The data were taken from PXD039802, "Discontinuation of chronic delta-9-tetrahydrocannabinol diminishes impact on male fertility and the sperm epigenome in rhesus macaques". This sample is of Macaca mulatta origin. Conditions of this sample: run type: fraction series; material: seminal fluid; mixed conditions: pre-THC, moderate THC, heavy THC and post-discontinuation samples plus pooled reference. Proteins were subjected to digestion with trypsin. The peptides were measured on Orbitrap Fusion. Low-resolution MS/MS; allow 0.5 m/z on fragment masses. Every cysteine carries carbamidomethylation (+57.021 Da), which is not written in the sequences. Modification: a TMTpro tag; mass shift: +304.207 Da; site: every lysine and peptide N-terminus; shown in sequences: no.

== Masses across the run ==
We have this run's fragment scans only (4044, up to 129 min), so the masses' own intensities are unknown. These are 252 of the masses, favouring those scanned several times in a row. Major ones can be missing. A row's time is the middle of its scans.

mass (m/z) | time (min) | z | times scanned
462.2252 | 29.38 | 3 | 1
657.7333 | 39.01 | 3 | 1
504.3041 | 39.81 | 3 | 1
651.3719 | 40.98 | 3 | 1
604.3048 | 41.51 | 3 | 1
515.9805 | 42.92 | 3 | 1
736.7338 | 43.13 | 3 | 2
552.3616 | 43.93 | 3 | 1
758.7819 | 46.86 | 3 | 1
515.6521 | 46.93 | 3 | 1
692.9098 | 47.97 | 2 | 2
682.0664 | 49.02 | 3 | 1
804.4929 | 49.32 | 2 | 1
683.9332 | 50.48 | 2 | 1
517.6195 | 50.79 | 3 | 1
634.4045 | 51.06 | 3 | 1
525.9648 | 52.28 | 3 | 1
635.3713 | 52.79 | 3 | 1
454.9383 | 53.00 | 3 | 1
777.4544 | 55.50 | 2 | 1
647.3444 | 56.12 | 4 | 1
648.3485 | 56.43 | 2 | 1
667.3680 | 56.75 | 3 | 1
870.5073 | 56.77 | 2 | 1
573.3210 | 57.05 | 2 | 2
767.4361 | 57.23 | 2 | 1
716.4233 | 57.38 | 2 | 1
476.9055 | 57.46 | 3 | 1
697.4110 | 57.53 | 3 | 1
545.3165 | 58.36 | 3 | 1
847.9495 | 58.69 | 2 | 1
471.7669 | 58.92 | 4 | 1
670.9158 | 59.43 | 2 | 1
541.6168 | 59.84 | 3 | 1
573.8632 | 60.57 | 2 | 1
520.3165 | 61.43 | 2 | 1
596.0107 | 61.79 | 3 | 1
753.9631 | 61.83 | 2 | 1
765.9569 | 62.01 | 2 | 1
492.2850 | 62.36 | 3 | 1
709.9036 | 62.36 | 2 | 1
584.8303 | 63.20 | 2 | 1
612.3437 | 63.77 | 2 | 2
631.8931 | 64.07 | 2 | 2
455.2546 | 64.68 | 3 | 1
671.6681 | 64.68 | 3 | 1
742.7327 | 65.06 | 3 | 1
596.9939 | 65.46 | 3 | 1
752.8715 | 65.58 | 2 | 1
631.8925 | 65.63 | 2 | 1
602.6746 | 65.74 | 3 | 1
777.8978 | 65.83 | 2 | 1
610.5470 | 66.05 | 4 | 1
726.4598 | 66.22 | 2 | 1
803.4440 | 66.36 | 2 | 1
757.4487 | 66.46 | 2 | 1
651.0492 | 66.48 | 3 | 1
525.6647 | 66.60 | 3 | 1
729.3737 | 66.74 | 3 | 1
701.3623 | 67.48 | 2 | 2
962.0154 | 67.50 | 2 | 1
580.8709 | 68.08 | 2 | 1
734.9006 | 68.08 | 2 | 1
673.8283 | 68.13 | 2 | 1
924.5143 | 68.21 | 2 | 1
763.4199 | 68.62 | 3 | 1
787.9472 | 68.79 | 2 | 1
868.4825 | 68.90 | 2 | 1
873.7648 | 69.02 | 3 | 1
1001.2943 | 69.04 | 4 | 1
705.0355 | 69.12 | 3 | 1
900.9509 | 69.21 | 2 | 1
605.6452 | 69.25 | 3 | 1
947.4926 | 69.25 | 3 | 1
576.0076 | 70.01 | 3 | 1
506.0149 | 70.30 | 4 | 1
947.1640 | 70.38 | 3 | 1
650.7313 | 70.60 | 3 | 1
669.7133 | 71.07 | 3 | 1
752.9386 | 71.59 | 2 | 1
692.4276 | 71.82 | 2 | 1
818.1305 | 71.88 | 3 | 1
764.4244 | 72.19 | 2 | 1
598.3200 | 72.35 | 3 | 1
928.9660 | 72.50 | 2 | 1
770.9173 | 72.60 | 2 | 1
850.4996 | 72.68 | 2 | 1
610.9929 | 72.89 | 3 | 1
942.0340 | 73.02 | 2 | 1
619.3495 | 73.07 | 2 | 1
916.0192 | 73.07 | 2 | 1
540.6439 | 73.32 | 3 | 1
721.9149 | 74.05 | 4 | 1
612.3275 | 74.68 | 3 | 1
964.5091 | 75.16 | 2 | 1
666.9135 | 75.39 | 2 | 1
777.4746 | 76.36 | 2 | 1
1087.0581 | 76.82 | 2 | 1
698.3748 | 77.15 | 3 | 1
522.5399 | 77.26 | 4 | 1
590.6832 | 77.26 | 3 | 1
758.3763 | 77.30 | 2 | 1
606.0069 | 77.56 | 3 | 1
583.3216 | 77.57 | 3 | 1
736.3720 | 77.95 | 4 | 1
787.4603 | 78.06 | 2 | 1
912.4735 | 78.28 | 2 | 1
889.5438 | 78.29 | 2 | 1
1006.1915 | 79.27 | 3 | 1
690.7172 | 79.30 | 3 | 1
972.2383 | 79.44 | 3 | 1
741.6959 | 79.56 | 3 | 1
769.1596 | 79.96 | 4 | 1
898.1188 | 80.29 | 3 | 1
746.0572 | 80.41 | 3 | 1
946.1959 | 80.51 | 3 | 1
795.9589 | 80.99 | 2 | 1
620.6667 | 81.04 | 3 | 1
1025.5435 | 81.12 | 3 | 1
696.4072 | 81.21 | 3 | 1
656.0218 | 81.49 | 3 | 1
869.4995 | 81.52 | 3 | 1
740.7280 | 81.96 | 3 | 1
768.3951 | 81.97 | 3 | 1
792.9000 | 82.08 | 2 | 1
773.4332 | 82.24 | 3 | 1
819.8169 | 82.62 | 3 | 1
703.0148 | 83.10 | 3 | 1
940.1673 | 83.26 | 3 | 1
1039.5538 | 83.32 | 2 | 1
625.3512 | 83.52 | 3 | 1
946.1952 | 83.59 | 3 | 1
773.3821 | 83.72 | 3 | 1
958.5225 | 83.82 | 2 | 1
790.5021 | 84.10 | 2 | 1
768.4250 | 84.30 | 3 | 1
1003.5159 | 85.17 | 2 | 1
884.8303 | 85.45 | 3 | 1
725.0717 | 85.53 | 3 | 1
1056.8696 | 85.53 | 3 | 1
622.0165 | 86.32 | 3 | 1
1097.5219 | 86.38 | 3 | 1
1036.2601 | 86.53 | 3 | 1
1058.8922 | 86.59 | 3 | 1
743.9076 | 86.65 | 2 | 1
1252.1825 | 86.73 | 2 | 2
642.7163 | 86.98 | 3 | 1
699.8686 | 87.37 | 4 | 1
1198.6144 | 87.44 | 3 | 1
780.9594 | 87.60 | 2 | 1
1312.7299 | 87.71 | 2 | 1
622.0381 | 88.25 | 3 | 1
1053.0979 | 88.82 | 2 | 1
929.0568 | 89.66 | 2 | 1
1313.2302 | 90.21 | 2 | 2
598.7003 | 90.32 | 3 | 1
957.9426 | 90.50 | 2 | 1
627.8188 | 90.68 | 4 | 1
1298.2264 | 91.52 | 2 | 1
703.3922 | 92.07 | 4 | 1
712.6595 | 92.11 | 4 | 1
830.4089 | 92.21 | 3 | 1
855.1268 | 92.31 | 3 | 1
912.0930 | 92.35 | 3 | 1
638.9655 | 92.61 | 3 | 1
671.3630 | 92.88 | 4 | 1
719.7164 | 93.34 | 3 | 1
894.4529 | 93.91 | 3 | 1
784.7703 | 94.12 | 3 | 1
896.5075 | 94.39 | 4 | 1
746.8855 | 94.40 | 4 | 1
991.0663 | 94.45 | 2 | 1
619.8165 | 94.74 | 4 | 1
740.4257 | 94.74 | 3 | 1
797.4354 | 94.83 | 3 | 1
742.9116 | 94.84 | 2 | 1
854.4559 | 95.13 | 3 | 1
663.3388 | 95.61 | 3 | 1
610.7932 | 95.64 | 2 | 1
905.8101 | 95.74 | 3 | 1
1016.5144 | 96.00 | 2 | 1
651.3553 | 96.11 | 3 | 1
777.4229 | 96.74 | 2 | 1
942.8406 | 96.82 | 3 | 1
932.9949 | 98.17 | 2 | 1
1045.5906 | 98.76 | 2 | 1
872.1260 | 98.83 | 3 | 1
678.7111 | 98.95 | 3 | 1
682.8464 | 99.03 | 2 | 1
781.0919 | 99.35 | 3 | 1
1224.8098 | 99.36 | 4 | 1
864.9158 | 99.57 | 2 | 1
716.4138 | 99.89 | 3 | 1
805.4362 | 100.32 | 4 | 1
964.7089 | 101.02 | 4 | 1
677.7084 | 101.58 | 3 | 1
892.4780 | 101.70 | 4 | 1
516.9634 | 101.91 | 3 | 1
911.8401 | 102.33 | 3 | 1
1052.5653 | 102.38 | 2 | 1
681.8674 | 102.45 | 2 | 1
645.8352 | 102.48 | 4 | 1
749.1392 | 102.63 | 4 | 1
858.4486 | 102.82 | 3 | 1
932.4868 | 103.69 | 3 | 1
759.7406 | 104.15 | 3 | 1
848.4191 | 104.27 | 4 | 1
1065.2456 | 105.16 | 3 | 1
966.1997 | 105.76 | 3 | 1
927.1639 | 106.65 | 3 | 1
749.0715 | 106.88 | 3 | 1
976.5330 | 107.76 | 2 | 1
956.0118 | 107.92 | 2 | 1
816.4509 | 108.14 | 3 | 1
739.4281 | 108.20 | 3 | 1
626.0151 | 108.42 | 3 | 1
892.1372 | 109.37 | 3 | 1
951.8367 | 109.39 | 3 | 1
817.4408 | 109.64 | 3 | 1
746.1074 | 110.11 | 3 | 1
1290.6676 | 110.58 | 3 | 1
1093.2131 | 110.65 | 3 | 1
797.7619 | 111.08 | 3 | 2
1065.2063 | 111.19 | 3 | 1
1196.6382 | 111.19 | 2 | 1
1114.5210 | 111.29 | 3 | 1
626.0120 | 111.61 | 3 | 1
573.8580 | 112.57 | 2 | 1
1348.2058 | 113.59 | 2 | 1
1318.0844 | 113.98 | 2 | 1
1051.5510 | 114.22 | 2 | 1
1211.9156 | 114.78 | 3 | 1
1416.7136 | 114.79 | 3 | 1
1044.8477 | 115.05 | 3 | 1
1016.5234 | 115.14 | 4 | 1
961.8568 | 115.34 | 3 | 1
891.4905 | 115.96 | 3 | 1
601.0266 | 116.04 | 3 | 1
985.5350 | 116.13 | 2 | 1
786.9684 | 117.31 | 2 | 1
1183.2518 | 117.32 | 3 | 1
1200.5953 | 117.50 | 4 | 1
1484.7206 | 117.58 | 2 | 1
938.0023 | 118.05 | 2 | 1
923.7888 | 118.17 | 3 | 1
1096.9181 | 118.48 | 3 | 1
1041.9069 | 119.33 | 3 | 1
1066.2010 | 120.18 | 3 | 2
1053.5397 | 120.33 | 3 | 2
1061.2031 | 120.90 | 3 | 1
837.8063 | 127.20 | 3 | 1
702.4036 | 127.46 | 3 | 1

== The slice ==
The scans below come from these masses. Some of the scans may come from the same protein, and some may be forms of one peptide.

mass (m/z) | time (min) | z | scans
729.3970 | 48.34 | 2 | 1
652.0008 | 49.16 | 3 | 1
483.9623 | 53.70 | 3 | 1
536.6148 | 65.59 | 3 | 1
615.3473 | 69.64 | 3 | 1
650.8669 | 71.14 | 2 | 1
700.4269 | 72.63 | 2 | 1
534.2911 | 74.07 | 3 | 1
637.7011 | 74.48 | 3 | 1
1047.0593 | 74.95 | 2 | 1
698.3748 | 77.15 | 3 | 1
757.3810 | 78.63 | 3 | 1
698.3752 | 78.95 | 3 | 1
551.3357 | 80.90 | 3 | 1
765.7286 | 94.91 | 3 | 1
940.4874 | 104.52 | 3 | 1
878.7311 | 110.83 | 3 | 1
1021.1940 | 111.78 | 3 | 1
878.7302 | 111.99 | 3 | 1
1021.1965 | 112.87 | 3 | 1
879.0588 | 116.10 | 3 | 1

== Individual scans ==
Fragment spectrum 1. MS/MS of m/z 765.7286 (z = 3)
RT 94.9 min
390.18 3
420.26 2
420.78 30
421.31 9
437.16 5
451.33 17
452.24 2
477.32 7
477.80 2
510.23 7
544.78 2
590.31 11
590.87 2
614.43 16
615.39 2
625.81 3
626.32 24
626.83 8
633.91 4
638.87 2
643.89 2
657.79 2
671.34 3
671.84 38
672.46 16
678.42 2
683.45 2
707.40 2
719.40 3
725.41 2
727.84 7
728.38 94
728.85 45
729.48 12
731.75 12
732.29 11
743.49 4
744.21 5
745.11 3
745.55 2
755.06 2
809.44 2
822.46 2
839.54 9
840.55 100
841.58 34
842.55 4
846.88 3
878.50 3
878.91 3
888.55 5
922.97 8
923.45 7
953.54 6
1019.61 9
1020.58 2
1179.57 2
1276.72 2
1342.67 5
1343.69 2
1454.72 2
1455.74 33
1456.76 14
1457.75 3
Peaks accounted for: {"451.33": "y1 +K", "614.43": "y2 +Y", "743.49": "y3 +E", "840.55": "y4 +P", "420.78": "y4 2+", "953.54": "y5 +L", "1276.72": "y7 +CY", "638.87": "y7 2+", "477.32": "b2 +GD", "678.42": "b5 +SGG", "888.55": "b7 +PL", "1019.61": "b8 +M", "510.23": "b8 2+", "1179.57": "b9 +C", "590.31": "b9 2+", "1342.67": "b10 +Y", "671.84": "b10 2+", "1455.74": "b11 +L", "728.38": "b11 2+", "922.97": "b14 2+ +PEY", "822.46": "y4-H2O", "719.40": "b11-H2O 2+", "452.24": "y1 isotope", "615.39": "y2 isotope", "1020.58": "b8 isotope", "1343.69": "b10 isotope", "1456.76": "b11 isotope"}
Interpretation: GDSGGPLMCYLPEYK 99%
Source protein: Transmembrane serine protease 12 (TMPRSS12, F6X231)

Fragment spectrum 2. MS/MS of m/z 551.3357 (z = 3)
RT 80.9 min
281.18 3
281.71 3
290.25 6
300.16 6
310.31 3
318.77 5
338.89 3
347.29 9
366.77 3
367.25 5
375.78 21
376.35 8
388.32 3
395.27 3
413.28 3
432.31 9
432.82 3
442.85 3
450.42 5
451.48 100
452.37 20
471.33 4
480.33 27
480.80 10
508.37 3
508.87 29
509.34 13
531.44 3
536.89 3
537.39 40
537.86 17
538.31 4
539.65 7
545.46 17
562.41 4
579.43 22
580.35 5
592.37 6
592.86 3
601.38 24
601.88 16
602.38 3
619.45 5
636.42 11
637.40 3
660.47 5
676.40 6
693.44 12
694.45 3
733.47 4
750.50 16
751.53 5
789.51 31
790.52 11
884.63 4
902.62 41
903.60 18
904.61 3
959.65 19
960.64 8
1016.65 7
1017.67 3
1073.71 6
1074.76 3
Peaks accounted for: {"451.48": "y1 +K", "579.43": "y2 +Q", "290.25": "y2 2+", "636.42": "y3 +G", "318.77": "y3 2+", "693.44": "y4 +G", "347.29": "y4 2+", "750.50": "y5 +G", "375.78": "y5 2+", "432.31": "y6 2+ +I", "531.44": "b2 +IL", "660.47": "b3 +E", "789.51": "b4 +E", "902.62": "b5 +I", "959.65": "b6 +G", "480.33": "b6 2+", "1016.65": "b7 +G", "508.87": "b7 2+", "1073.71": "b8 +G", "537.39": "b8 2+", "601.38": "b9 2+ +Q", "562.41": "y2-NH3", "619.45": "y3-NH3", "676.40": "y4-NH3", "733.47": "y5-NH3", "884.63": "b5-H2O", "545.46": "precursor-H2O 3+", "452.37": "y1 isotope", "580.35": "y2 isotope", "637.40": "y3 isotope", "694.45": "y4 isotope", "751.53": "y5 isotope", "790.52": "b4 isotope", "903.60": "b5 isotope", "960.64": "b6 isotope", "1017.67": "b7 isotope", "1074.76": "b8 isotope"}
Interpretation: ILEEIGGGQK 99%
Source protein: Lymphocyte cytosolic protein 1 (LCP1, F7HQU5)

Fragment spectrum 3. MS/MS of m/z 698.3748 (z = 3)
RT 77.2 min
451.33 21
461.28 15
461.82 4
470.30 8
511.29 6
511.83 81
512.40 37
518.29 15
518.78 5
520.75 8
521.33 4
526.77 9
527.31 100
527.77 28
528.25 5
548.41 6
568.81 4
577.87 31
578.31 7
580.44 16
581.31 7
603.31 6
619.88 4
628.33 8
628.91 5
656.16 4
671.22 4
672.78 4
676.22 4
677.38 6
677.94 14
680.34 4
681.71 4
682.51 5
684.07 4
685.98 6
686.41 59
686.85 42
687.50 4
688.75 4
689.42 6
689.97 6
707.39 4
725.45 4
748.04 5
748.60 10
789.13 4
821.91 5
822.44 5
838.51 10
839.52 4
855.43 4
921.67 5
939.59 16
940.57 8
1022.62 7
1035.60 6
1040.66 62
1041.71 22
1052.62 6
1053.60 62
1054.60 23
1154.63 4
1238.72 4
Peaks accounted for: {"451.33": "y1 +K", "580.44": "y2 +E", "855.43": "y4 +CD", "1053.60": "y6 +PT", "527.31": "y6 2+", "1154.63": "y7 +T", "577.87": "y7 2+", "628.33": "y8 2+ +T", "725.45": "b4", "838.51": "b5 +L", "939.59": "b6 +T", "1040.66": "b7 +T", "1238.72": "b9 +PT", "821.91": "b12 2+ +CDE", "677.38": "y3-H2O", "1035.60": "y6-H2O", "518.29": "y6-H2O 2+", "461.28": "b6-H2O 2+", "1022.62": "b7-H2O", "511.83": "b7-H2O 2+", "748.60": "b11-H2O 2+ or y11-NH3 2+", "839.52": "b5 isotope", "940.57": "b6 isotope", "1041.71": "b7 isotope", "1054.60": "y6 isotope"}
Interpretation: YLGSLTTPTCDEK 99%
Source protein: Carbonic anhydrase (CA4, F6PNY6)

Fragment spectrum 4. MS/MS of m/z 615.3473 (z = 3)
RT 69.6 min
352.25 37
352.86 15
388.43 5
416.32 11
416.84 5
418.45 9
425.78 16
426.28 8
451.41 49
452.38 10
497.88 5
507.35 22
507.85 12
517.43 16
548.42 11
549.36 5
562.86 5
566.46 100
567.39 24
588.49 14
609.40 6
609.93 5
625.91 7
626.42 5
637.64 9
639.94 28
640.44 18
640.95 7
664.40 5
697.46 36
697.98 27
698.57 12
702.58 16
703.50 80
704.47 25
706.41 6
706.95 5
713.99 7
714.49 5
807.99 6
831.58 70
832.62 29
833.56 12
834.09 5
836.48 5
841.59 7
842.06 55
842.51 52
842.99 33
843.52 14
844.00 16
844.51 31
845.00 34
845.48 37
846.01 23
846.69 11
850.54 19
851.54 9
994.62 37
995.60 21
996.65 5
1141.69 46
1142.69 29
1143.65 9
Peaks accounted for: no assignments
Interpretation: no peptide assigned

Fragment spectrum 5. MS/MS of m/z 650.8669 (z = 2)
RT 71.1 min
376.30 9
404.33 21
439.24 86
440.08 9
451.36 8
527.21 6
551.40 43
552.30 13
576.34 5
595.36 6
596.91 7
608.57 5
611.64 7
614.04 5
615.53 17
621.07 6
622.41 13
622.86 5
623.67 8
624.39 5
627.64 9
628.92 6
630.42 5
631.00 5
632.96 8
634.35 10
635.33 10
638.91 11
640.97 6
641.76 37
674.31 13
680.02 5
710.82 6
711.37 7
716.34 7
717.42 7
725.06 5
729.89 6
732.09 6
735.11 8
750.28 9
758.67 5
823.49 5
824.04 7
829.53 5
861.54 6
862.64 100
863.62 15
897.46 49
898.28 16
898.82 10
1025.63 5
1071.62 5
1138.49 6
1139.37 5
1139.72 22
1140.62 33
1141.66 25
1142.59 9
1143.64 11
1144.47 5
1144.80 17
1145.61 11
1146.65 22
Peaks accounted for: {"439.24": "y3 +YTR", "750.28": "y6 +VPD", "897.46": "y7 +F", "404.33": "b1 +V", "551.40": "b2 +F", "862.64": "b5 +VPD", "1025.63": "b6 +Y", "634.35": "y5-NH3", "376.30": "a1", "622.41": "a3", "641.76": "precursor-H2O 2+", "440.08": "y3 isotope", "552.30": "b2 isotope", "863.62": "b5 isotope", "898.28": "y7 isotope"}
Interpretation: VFVPDYTR 90%
Source protein: Post-GPI attachment to proteins 6 (PGAP6, F7CD90)

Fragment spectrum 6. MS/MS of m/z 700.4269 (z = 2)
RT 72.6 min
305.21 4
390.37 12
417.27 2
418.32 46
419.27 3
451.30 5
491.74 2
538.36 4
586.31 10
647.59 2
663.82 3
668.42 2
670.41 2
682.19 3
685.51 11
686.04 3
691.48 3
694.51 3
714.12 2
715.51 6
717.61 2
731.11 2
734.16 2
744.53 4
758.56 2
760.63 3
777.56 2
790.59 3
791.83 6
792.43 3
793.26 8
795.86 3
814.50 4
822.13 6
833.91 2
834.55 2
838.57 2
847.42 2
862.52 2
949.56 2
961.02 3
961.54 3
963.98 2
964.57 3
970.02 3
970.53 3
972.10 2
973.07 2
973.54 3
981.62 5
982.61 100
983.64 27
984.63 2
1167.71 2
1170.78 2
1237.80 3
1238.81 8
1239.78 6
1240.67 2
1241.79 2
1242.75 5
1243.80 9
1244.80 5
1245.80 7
Peaks accounted for: {"451.30": "y1 +K", "538.36": "y2 +S", "685.51": "y3 +F", "814.50": "y4 +E", "982.61": "y6 +PA", "418.32": "b1 +I", "586.31": "b3 +PA", "715.51": "b4 +E", "862.52": "b5 +F", "949.56": "b6 +S", "964.57": "y6-H2O", "390.37": "a1", "834.55": "a5", "691.48": "precursor-H2O 2+", "419.27": "b1 isotope", "983.64": "y6 isotope"}
Interpretation: IPAEFSK 70%

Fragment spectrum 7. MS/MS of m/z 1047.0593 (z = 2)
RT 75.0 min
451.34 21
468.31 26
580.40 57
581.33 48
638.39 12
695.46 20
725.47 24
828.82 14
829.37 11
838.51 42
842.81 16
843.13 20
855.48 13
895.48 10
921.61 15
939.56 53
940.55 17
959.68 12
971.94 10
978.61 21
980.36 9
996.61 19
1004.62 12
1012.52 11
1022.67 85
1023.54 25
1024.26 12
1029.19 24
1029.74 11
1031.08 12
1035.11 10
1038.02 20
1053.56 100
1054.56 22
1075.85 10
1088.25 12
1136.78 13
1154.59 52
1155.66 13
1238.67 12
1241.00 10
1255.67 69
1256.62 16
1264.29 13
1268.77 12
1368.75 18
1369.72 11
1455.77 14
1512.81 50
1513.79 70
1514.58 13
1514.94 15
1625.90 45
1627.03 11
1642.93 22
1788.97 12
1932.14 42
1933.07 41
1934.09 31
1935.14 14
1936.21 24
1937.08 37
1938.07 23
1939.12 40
Same neutral mass as scan 3, at another charge, but 2 min earlier. Recurring here: scan 3's b5, b6, b9, y1, y2, y4, y6 and y7.
Peaks accounted for: {"451.34": "y1 +K", "580.40": "y2 +E", "695.46": "y3 +D", "855.48": "y4 +C", "1053.56": "y6 +PT", "1154.59": "y7 +T", "1255.67": "y8 +T", "1368.75": "y9 +L", "1455.77": "y10 +S", "1512.81": "y11 +G", "1625.90": "y12 +L", "468.31": "b1 +Y", "638.39": "b3 +LG", "725.47": "b4 +S", "838.51": "b5 +L", "939.56": "b6 +T", "1238.67": "b9 +TPT", "1513.79": "b11 +CD", "1642.93": "b12 +E", "921.61": "b6-H2O", "1022.67": "b7-H2O", "1038.02": "precursor-H2O 2+", "940.55": "b6 isotope", "1023.54": "b7-H2O isotope", "1054.56": "y6 isotope", "1155.66": "y7 isotope", "1256.62": "y8 isotope", "1369.72": "y9 isotope", "1627.03": "y12 isotope"}
Interpretation: YLGSLTTPTCDEK 99%
Source protein: Carbonic anhydrase (CA4, F6PNY6)

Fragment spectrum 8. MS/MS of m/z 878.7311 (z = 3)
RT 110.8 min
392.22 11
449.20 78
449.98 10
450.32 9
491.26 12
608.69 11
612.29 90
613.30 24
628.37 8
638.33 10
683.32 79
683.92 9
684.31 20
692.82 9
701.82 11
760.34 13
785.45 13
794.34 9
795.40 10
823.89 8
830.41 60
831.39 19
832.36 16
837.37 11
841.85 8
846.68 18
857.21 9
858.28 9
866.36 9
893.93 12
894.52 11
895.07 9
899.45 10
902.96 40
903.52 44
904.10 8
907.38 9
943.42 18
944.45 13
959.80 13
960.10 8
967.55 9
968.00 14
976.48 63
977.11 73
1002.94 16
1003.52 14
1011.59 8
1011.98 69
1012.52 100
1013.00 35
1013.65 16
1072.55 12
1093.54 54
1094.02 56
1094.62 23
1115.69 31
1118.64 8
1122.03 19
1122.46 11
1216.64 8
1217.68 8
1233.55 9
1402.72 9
Peaks accounted for: {"392.22": "y3 +GCR", "449.20": "y4 +G", "612.29": "y5 +Y", "683.32": "y6 +A", "830.41": "y7 +F", "943.42": "y8 +L", "1072.55": "y9 +E", "760.34": "y13 2+", "491.26": "b1 +W", "638.33": "b2 +F", "785.45": "b3 +F", "899.45": "b4 +N", "1115.69": "b6 +SE", "1216.64": "b7 +T", "1402.72": "b9 +GE", "701.82": "b9 2+", "846.68": "b11 2+ +CE", "902.96": "b12 2+ +L", "976.48": "b13 2+ +F", "1011.98": "b14 2+ +A", "1093.54": "b15 2+ +Y", "1122.03": "b16 2+ +G", "692.82": "b9-H2O 2+", "837.37": "b11-H2O 2+", "893.93": "b12-H2O 2+", "967.55": "b13-H2O 2+", "1002.94": "b14-H2O 2+", "613.30": "y5 isotope", "831.39": "y7 isotope", "944.45": "y8 isotope"}
Interpretation: WFFNSETGECELFAYGGCR 99%
Source protein: Serine peptidase inhibitor, Kunitz type 3 (SPINT3, G7N4Q1)

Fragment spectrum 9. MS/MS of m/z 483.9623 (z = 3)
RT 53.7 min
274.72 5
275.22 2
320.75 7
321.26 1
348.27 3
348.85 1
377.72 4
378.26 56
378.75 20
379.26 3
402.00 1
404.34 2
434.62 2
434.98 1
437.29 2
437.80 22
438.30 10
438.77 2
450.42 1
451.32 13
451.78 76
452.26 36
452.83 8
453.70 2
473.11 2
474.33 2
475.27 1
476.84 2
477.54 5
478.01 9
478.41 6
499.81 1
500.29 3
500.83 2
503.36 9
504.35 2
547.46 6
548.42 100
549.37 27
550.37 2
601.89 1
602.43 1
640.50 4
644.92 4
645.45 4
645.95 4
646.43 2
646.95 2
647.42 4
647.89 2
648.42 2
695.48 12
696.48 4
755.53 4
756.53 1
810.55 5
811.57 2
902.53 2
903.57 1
Peaks accounted for: {"451.32": "y1 +K", "548.42": "y2 +P", "274.72": "y2 2+", "695.48": "y3 +F", "348.27": "y3 2+", "810.55": "y4 +D", "404.34": "b1 +V", "503.36": "b2 +V", "640.50": "b3 +H", "320.75": "b3 2+", "755.53": "b4 +D", "378.26": "b4 2+", "902.53": "b5 +F", "451.78": "b5 2+", "500.29": "b6 2+ +P", "478.01": "precursor-H2O 3+", "504.35": "b2 isotope", "549.37": "y2 isotope", "696.48": "y3 isotope", "756.53": "b4 isotope", "811.57": "y4 isotope", "903.57": "b5 isotope"}
Interpretation: VVHDFPK 99%
Source protein: STE20-related kinase adapter protein alpha (STRADA, A0A1D5QYD1)

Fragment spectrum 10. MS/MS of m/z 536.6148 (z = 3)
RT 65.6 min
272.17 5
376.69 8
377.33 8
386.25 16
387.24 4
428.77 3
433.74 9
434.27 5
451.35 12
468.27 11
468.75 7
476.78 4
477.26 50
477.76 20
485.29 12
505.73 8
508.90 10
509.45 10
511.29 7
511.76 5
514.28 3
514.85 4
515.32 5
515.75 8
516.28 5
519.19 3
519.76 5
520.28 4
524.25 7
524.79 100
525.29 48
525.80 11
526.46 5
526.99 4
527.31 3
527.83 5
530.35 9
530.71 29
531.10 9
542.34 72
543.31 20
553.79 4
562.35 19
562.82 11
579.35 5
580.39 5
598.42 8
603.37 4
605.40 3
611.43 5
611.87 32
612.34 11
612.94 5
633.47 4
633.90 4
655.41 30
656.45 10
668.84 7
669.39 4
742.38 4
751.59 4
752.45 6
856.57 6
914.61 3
Peaks accounted for: {"272.17": "y2 +PR", "386.25": "y3 +N", "485.29": "y4 +V", "542.34": "y5 +G", "655.41": "y6 +L", "742.38": "y7 +S", "856.57": "y8 +N", "428.77": "y8 2+", "605.40": "b2 +NW", "752.45": "b3 +M(ox)", "433.74": "b4 2+ +N", "477.26": "b5 2+ +S", "562.35": "b7 2+ +LG", "611.87": "b8 2+ +V", "524.79": "b6-H2O 2+", "468.27": "y4-NH3 or b5-H2O 2+", "530.71": "precursor-H2O 3+", "387.24": "y3 isotope", "543.31": "y5 isotope", "656.45": "y6 isotope"}
Interpretation: NWM(ox)NSLGVNPR 99%
Source protein: Lymphocyte cytosolic protein 1 (LCP1, F7HQU5)

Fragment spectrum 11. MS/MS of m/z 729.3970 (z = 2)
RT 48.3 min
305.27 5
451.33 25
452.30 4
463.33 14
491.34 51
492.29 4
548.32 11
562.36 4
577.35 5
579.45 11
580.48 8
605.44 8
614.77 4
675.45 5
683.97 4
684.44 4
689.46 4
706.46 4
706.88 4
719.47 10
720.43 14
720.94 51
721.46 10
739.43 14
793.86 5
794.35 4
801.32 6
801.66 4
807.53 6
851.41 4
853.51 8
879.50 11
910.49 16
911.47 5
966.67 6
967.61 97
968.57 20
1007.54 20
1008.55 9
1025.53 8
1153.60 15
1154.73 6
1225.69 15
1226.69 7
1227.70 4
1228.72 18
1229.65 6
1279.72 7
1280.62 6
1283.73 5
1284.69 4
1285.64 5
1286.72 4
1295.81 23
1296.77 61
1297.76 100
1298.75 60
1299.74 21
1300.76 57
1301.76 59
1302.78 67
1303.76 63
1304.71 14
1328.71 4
Peaks accounted for: {"451.33": "y1 +K", "579.45": "y2 +Q", "739.43": "y3 +C", "853.51": "y4 +N", "910.49": "y5 +G", "967.61": "y6 +G", "491.34": "b1 +W", "548.32": "b2 +G", "605.44": "b3 +G", "719.47": "b4 +N", "879.50": "b5 +C", "1007.54": "b6 +Q", "562.36": "y2-NH3", "463.33": "a1", "577.35": "a3", "851.41": "a5", "720.43": "precursor-H2O 2+", "452.30": "y1 isotope", "492.29": "b1 isotope", "911.47": "y5 isotope", "968.57": "y6 isotope", "1008.55": "b6 isotope"}
Interpretation: WGGNCQK 99%
Source protein: Carbonic anhydrase (CA4, F6PNY6)

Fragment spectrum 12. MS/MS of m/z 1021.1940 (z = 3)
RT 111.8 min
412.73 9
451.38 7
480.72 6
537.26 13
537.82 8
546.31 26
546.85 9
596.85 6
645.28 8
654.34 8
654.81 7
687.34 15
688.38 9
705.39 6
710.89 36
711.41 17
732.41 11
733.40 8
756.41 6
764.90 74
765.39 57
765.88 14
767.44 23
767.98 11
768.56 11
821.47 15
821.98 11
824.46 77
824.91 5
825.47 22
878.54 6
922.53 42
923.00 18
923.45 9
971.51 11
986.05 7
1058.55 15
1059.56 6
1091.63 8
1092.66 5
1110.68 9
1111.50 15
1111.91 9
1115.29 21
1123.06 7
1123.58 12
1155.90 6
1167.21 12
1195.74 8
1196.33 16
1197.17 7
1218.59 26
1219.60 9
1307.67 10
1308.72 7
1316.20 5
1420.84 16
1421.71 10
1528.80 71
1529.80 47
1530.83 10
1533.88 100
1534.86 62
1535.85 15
Peaks accounted for: {"451.38": "y1 +K", "824.46": "y4 +PM(ox)E", "412.73": "y4 2+", "971.51": "y5 +F", "1058.55": "y6 +S", "1218.59": "y7 +C", "1528.80": "y10 +PNV", "764.90": "y10 2+", "821.47": "y11 2+ +L", "986.05": "y14 2+ +TDL", "1091.63": "b7", "546.31": "b7 2+", "596.85": "b8 2+ +T", "1307.67": "b9 +D", "654.34": "b9 2+", "1420.84": "b10 +L", "710.89": "b10 2+", "1533.88": "b11 +L", "767.44": "b11 2+", "922.53": "b14 2+ +PNV", "1110.68": "b17-H2O 2+", "1059.56": "y6 isotope", "1092.66": "b7 isotope", "1219.60": "y7 isotope", "1308.72": "b9 isotope", "1421.71": "b10 isotope", "1529.80": "y10 isotope", "1534.86": "b11 isotope"}
Interpretation: ELSQDTITDLLPNVCSFPM(ox)EK 98%
Source protein: Serine peptidase inhibitor, Kunitz type 3 (SPINT3, G7N4Q1)

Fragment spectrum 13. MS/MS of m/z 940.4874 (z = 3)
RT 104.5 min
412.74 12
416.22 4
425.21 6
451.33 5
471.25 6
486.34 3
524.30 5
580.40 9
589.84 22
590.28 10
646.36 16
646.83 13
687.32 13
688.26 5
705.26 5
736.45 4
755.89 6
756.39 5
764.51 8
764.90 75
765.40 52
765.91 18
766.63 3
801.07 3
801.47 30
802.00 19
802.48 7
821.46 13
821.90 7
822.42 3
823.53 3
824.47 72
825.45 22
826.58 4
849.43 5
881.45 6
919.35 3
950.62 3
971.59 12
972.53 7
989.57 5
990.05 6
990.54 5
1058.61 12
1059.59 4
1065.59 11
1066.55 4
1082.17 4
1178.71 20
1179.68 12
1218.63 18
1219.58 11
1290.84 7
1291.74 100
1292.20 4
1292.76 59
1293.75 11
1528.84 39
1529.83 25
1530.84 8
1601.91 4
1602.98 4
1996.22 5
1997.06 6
Compared with scan 12, this peptide measures about 242.12 Da lighter. Shared peaks include that scan's y4, y4 2+, y5, y6, y7, y10, y10 2+ and y11 2+. Shifted by that mass, divided by the ion's charge: scan 12's b7 to 849.43 (b5 here), b9 to 1065.59 (b7 here), b10 to 1178.71 (b8 here), b10 2+ to 589.84 (b8 2+ here), b11 to 1291.74 (b9 here).
Peaks accounted for: {"451.33": "y1 +K", "580.40": "y2 +E", "824.47": "y4 +PM(ox)", "412.74": "y4 2+", "971.59": "y5 +F", "486.34": "y5 2+", "1058.61": "y6 +S", "1218.63": "y7 +C", "1528.84": "y10 +PNV", "764.90": "y10 2+", "821.46": "y11 2+ +L", "736.45": "b4", "849.43": "b5 +I", "950.62": "b6 +T", "1065.59": "b7 +D", "1178.71": "b8 +L", "589.84": "b8 2+", "1291.74": "b9 +L", "646.36": "b9 2+", "1601.91": "b12 +PNV", "801.47": "b12 2+", "881.45": "b13 2+ +C", "755.89": "y10-H2O 2+", "989.57": "b15-H2O 2+", "825.45": "y4 isotope", "972.53": "y5 isotope", "1059.59": "y6 isotope", "1066.55": "b7 isotope", "1179.68": "b8 isotope", "1219.58": "y7 isotope", "1529.83": "y10 isotope", "1602.98": "b12 isotope"}
Interpretation: SQDTITDLLPNVCSFPM(ox)EK 99%
Source protein: Serine peptidase inhibitor, Kunitz type 3 (SPINT3, G7N4Q1)

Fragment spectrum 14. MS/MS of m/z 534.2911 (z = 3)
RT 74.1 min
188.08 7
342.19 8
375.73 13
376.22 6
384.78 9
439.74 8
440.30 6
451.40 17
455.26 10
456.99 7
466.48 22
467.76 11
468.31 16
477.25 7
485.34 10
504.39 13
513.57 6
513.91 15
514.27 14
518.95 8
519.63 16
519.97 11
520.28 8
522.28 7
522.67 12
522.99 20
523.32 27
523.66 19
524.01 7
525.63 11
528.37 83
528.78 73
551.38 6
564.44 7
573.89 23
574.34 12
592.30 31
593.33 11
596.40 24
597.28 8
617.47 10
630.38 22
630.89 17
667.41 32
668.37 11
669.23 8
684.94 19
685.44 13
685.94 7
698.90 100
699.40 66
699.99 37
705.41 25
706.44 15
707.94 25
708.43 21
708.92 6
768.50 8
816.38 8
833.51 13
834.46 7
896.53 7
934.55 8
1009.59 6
Peaks accounted for: {"342.19": "y2 +HW", "455.26": "y3 +L", "592.30": "y4 +H", "705.41": "y5 +L", "833.51": "y6 +Q", "934.55": "y7 +T", "467.76": "y7 2+", "468.31": "b1 +Y", "596.40": "b2 +Q", "667.41": "b3 +A", "768.50": "b4 +T", "896.53": "b5 +Q", "1009.59": "b6 +L", "573.89": "b7 2+ +H", "630.38": "b8 2+ +L", "698.90": "b9 2+ +H", "439.74": "b5-H2O 2+", "528.37": "precursor-H2O 3+", "593.33": "y4 isotope", "597.28": "b2 isotope", "668.37": "b3 isotope", "706.44": "y5 isotope", "834.46": "y6 isotope"}
Interpretation: YQATQLHLHW 99%
Source protein: Carbonic anhydrase (CA4, F6PNY6)

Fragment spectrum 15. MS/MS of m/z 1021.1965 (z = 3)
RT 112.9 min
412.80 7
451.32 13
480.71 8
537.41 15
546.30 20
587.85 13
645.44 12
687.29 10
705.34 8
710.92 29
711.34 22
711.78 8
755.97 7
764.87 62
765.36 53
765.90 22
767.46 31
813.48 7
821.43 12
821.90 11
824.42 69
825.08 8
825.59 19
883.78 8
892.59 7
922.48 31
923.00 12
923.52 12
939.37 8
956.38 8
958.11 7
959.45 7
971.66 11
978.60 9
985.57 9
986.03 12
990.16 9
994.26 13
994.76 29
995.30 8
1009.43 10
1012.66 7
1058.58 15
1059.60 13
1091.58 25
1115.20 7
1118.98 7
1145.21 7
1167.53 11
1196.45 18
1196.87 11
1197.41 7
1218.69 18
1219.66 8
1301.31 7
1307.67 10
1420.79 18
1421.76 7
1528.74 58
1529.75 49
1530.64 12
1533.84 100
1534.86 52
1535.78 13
Same precursor as scan 12. Recurring here: that scan's y4 2+, y5, y6, y7, y10, y10 2+, y11 2+ and y14 2+.
Peaks accounted for: {"451.32": "y1 +K", "824.42": "y4 +PM(ox)E", "412.80": "y4 2+", "971.66": "y5 +F", "1058.58": "y6 +S", "1218.69": "y7 +C", "1528.74": "y10 +PNV", "764.87": "y10 2+", "821.43": "y11 2+ +L", "986.03": "y14 2+ +TDL", "978.60": "b6", "1091.58": "b7 +I", "546.30": "b7 2+", "1307.67": "b9 +TD", "1420.79": "b10 +L", "710.92": "b10 2+", "1533.84": "b11 +L", "767.46": "b11 2+", "922.48": "b14 2+ +PNV", "755.97": "y10-H2O 2+", "1219.66": "y7 isotope", "1421.76": "b10 isotope", "1529.75": "y10 isotope", "1534.86": "b11 isotope"}
Interpretation: ELSQDTITDLLPNVCSFPM(ox)EK 98%
Source protein: Serine peptidase inhibitor, Kunitz type 3 (SPINT3, G7N4Q1)

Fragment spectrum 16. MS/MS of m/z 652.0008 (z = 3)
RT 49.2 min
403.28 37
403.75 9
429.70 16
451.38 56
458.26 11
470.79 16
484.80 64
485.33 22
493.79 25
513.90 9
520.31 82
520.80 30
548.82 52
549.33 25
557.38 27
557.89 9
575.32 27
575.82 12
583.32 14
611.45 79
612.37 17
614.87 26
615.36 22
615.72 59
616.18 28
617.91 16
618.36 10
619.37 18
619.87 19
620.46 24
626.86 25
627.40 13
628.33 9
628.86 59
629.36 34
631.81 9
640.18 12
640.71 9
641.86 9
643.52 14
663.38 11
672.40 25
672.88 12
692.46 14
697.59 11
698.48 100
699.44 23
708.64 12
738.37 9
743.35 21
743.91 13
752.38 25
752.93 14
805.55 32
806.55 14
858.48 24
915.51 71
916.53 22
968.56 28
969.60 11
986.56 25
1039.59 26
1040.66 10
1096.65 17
Peaks accounted for: {"451.38": "y1 +K", "611.45": "y2 +C", "698.48": "y3 +S", "858.48": "y4 +C", "915.51": "y5 +G", "458.26": "y5 2+", "986.56": "y6 +A", "493.79": "y6 2+", "575.32": "y7 2+ +Y", "631.81": "y8 2+ +L", "692.46": "b3 +HSY", "805.55": "b4 +L", "403.28": "b4 2+", "968.56": "b5 +Y", "484.80": "b5 2+", "1039.59": "b6 +A", "520.31": "b6 2+", "1096.65": "b7 +G", "548.82": "b7 2+", "628.86": "b8 2+ +C", "672.40": "b9 2+ +S", "752.38": "b10 2+ +C", "612.37": "y2 isotope", "699.44": "y3 isotope", "806.55": "b4 isotope", "916.53": "y5 isotope", "969.60": "b5 isotope", "1040.66": "b6 isotope"}
Interpretation: HSYLYAGCSCK 99%
Source protein: Post-GPI attachment to proteins 6 (PGAP6, F7CD90)

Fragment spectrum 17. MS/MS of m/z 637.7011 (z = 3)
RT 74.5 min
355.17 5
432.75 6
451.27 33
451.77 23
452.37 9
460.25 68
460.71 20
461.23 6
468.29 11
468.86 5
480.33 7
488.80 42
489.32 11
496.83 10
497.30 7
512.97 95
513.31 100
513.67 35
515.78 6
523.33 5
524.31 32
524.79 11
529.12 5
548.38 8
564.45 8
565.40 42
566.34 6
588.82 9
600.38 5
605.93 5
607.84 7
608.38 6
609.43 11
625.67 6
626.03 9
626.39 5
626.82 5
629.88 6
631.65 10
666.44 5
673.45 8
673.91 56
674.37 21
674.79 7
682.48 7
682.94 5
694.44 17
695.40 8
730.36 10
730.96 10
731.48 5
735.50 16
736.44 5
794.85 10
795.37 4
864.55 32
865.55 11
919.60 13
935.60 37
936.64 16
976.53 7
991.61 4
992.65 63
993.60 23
Peaks accounted for: {"451.27": "y1 +K", "565.40": "y2 +N", "694.44": "y3 +E", "919.60": "y5 +PQ", "460.25": "y5 2+", "976.53": "y6 +G", "488.80": "y6 2+", "524.31": "y7 2+ +A", "588.82": "y8 2+ +E", "523.33": "b2 +AF", "735.50": "b4 +LV", "864.55": "b5 +E", "935.60": "b6 +A", "468.29": "b6 2+", "992.65": "b7 +G", "496.83": "b7 2+", "609.43": "b9 2+ +PQ", "673.91": "b10 2+ +E", "730.96": "b11 2+ +N", "548.38": "y2-NH3", "600.38": "b9-H2O 2+", "608.38": "a3", "566.34": "y2 isotope", "695.40": "y3 isotope", "736.44": "b4 isotope", "865.55": "b5 isotope", "936.64": "b6 isotope", "993.60": "b7 isotope"}
Interpretation: AFLVEAGPQENK 99%
Source protein: Carbonic anhydrase (CA4, F6PNY6)

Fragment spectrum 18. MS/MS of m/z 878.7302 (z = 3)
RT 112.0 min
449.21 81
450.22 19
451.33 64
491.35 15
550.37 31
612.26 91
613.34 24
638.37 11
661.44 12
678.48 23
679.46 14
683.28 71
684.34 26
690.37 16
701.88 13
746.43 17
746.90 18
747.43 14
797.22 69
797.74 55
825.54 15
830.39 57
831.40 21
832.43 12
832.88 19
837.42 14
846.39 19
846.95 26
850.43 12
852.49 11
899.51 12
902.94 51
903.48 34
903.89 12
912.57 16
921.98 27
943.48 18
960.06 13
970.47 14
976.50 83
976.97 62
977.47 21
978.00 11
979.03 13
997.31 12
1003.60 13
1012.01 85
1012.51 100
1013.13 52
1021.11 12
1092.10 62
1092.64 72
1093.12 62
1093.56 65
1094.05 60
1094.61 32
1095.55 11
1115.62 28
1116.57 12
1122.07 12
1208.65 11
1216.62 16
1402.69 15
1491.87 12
Same precursor as scan 8. The peaks in common include scan 8's b13 2+, b14 2+, b16 2+, y4, y5, y6, y7 and y8.
Peaks accounted for: {"449.21": "y4", "612.26": "y5 +Y", "683.28": "y6 +A", "830.39": "y7 +F", "943.48": "y8 +L", "491.35": "b1 +W", "638.37": "b2 +F", "899.51": "b4 +FN", "1115.62": "b6 +SE", "1216.62": "b7 +T", "1402.69": "b9 +GE", "701.88": "b9 2+", "846.39": "b11 2+ +CE", "902.94": "b12 2+ +L", "976.50": "b13 2+ +F", "1012.01": "b14 2+ +A", "1122.07": "b16 2+ +YG", "837.42": "b11-H2O 2+", "450.22": "y4 isotope", "613.34": "y5 isotope", "684.34": "y6 isotope", "831.40": "y7 isotope", "1116.57": "b6 isotope"}
Interpretation: WFFNSETGECELFAYGGCR 99%
Source protein: Serine peptidase inhibitor, Kunitz type 3 (SPINT3, G7N4Q1)

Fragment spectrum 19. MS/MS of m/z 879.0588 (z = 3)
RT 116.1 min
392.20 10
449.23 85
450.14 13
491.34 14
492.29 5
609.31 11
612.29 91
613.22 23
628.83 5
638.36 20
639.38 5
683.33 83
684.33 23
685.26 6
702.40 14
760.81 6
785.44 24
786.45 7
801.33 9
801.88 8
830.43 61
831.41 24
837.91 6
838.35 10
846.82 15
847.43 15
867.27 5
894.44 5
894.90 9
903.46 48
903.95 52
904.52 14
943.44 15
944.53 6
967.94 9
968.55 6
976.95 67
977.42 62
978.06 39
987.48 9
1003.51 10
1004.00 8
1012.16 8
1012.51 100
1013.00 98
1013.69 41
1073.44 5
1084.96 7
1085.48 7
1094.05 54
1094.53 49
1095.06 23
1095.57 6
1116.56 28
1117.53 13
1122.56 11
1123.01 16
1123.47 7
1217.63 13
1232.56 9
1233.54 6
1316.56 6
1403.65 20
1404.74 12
Against scan 8, this peptide measures about 0.98 Da heavier. The peaks in common include that scan's b13 2+, y3, y4, y5, y6, y7, y8 and y13 2+.
Peaks accounted for: {"392.20": "y3 +GCR", "449.23": "y4 +G", "612.29": "y5 +Y", "683.33": "y6 +A", "830.43": "y7 +F", "943.44": "y8 +L", "1232.56": "y10 +CE", "760.81": "y13 2+ +TGE", "1073.44": "y18 2+", "491.34": "b1 +W", "638.36": "b2 +F", "785.44": "b3 +F", "987.48": "b5 +N(deam)S", "1116.56": "b6 +E", "1217.63": "b7 +T", "609.31": "b7 2+", "1403.65": "b9 +GE", "702.40": "b9 2+", "846.82": "b11 2+ +CE", "903.46": "b12 2+ +L", "976.95": "b13 2+ +F", "1012.51": "b14 2+ +A", "1094.05": "b15 2+ +Y", "1122.56": "b16 2+ +G", "837.91": "b11-H2O 2+", "894.44": "b12-H2O 2+", "967.94": "b13-H2O 2+", "1003.51": "b14-H2O 2+", "1084.96": "b15-H2O 2+", "450.14": "y4 isotope", "492.29": "b1 isotope", "613.22": "y5 isotope", "639.38": "b2 isotope", "684.33": "y6 isotope", "786.45": "b3 isotope", "831.41": "y7 isotope", "944.53": "y8 isotope", "1117.53": "b6 isotope", "1233.54": "y10 isotope", "1404.74": "b9 isotope"}
Interpretation: WFFN(deam)SETGECELFAYGGCR 85%
Source protein: Serine peptidase inhibitor, Kunitz type 3 (SPINT3, G7N4Q1)

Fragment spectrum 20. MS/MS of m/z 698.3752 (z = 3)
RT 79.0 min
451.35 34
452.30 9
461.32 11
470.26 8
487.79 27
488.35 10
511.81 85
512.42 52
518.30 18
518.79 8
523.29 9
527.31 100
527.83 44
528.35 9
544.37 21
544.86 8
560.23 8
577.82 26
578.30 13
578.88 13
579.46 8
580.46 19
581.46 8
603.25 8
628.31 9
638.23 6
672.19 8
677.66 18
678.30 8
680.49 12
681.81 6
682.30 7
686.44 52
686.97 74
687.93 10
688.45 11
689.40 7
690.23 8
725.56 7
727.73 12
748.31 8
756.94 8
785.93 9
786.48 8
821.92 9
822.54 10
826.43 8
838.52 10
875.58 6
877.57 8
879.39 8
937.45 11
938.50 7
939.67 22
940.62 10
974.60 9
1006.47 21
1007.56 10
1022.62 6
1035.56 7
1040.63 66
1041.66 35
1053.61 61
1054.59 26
The same neutral mass as scan 7, in a different charge state, but 4 min later. Shared peaks include that scan's b4, b6, y1, y2 and y6.
Peaks accounted for: {"451.35": "y1 +K", "580.46": "y2 +E", "1053.61": "y6", "527.31": "y6 2+", "577.82": "y7 2+ +T", "628.31": "y8 2+ +T", "756.94": "y11 2+ +GSL", "581.46": "b2 +YL", "725.56": "b4 +GS", "939.67": "b6 +LT", "1040.63": "b7 +T", "821.92": "b12 2+", "1035.56": "y6-H2O", "1022.62": "b7-H2O", "511.81": "b7-H2O 2+", "838.52": "b5 or y4-NH3", "452.30": "y1 isotope", "940.62": "b6 isotope", "1041.66": "b7 isotope", "1054.59": "y6 isotope"}
Interpretation: YLGSLTTPTCDEK 99%
Source protein: Carbonic anhydrase (CA4, F6PNY6)

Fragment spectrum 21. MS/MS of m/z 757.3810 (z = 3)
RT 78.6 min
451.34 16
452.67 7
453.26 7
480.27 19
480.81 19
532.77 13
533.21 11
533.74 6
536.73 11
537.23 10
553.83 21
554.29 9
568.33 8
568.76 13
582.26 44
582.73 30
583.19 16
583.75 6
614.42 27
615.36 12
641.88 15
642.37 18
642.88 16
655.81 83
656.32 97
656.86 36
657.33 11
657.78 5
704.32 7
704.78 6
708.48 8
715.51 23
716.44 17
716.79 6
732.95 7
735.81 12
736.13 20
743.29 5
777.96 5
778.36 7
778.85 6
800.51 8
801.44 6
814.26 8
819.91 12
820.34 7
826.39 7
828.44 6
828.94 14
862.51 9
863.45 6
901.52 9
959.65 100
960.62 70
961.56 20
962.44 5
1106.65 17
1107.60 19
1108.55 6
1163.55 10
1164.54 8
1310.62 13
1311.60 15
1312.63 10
Peaks accounted for: no assignments
Interpretation: unknown

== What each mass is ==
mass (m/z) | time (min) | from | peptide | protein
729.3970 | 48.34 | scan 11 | WGGNCQK | CA4
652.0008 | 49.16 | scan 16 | HSYLYAGCSCK | PGAP6
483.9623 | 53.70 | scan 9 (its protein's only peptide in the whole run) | VVHDFPK | STRADA (rests on one peptide)
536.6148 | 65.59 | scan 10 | NWM(ox)NSLGVNPR | LCP1
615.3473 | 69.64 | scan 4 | unknown | -
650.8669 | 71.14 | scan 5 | VFVPDYTR | PGAP6
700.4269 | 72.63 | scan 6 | IPAEFSK (uncertain) | -
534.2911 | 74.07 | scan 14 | YQATQLHLHW | CA4
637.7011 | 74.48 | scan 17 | AFLVEAGPQENK | CA4
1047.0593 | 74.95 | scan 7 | YLGSLTTPTCDEK | CA4
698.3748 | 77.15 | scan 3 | YLGSLTTPTCDEK | CA4
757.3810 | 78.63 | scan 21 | unknown | -
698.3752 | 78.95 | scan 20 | YLGSLTTPTCDEK | CA4
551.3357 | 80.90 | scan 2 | ILEEIGGGQK | LCP1
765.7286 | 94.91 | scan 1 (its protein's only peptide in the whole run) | GDSGGPLMCYLPEYK | TMPRSS12 (rests on one peptide)
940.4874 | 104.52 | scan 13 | SQDTITDLLPNVCSFPM(ox)EK | SPINT3
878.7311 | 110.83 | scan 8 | WFFNSETGECELFAYGGCR | SPINT3
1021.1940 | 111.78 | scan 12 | ELSQDTITDLLPNVCSFPM(ox)EK | SPINT3
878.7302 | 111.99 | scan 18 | WFFNSETGECELFAYGGCR | SPINT3
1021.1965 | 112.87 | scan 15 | ELSQDTITDLLPNVCSFPM(ox)EK | SPINT3
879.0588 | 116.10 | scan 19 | WFFN(deam)SETGECELFAYGGCR | SPINT3

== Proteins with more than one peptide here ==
- Scans 2 and 10: 2 peptides of Lymphocyte cytosolic protein 1 (LCP1, F7HQU5). These scans cover residues 411-421 and 515-524 of its 636 residues.
- Scans 3, 7, 11, 14, 17 and 20: 4 peptides of Carbonic anhydrase (CA4, F6PNY6). These scans cover residues 150-156, 217-226, 275-286 and 379-391 of its 471 residues.
- Scans 5 and 16: 2 peptides of Post-GPI attachment to proteins 6 (PGAP6, F7CD90). These scans cover residues 213-220 and 514-524 of its 771 residues.
- Scans 8, 12, 13, 15, 18 and 19: 3 peptides of Serine peptidase inhibitor, Kunitz type 3 (SPINT3, G7N4Q1). These scans cover residues 22-42 and 52-70 of its 89 residues.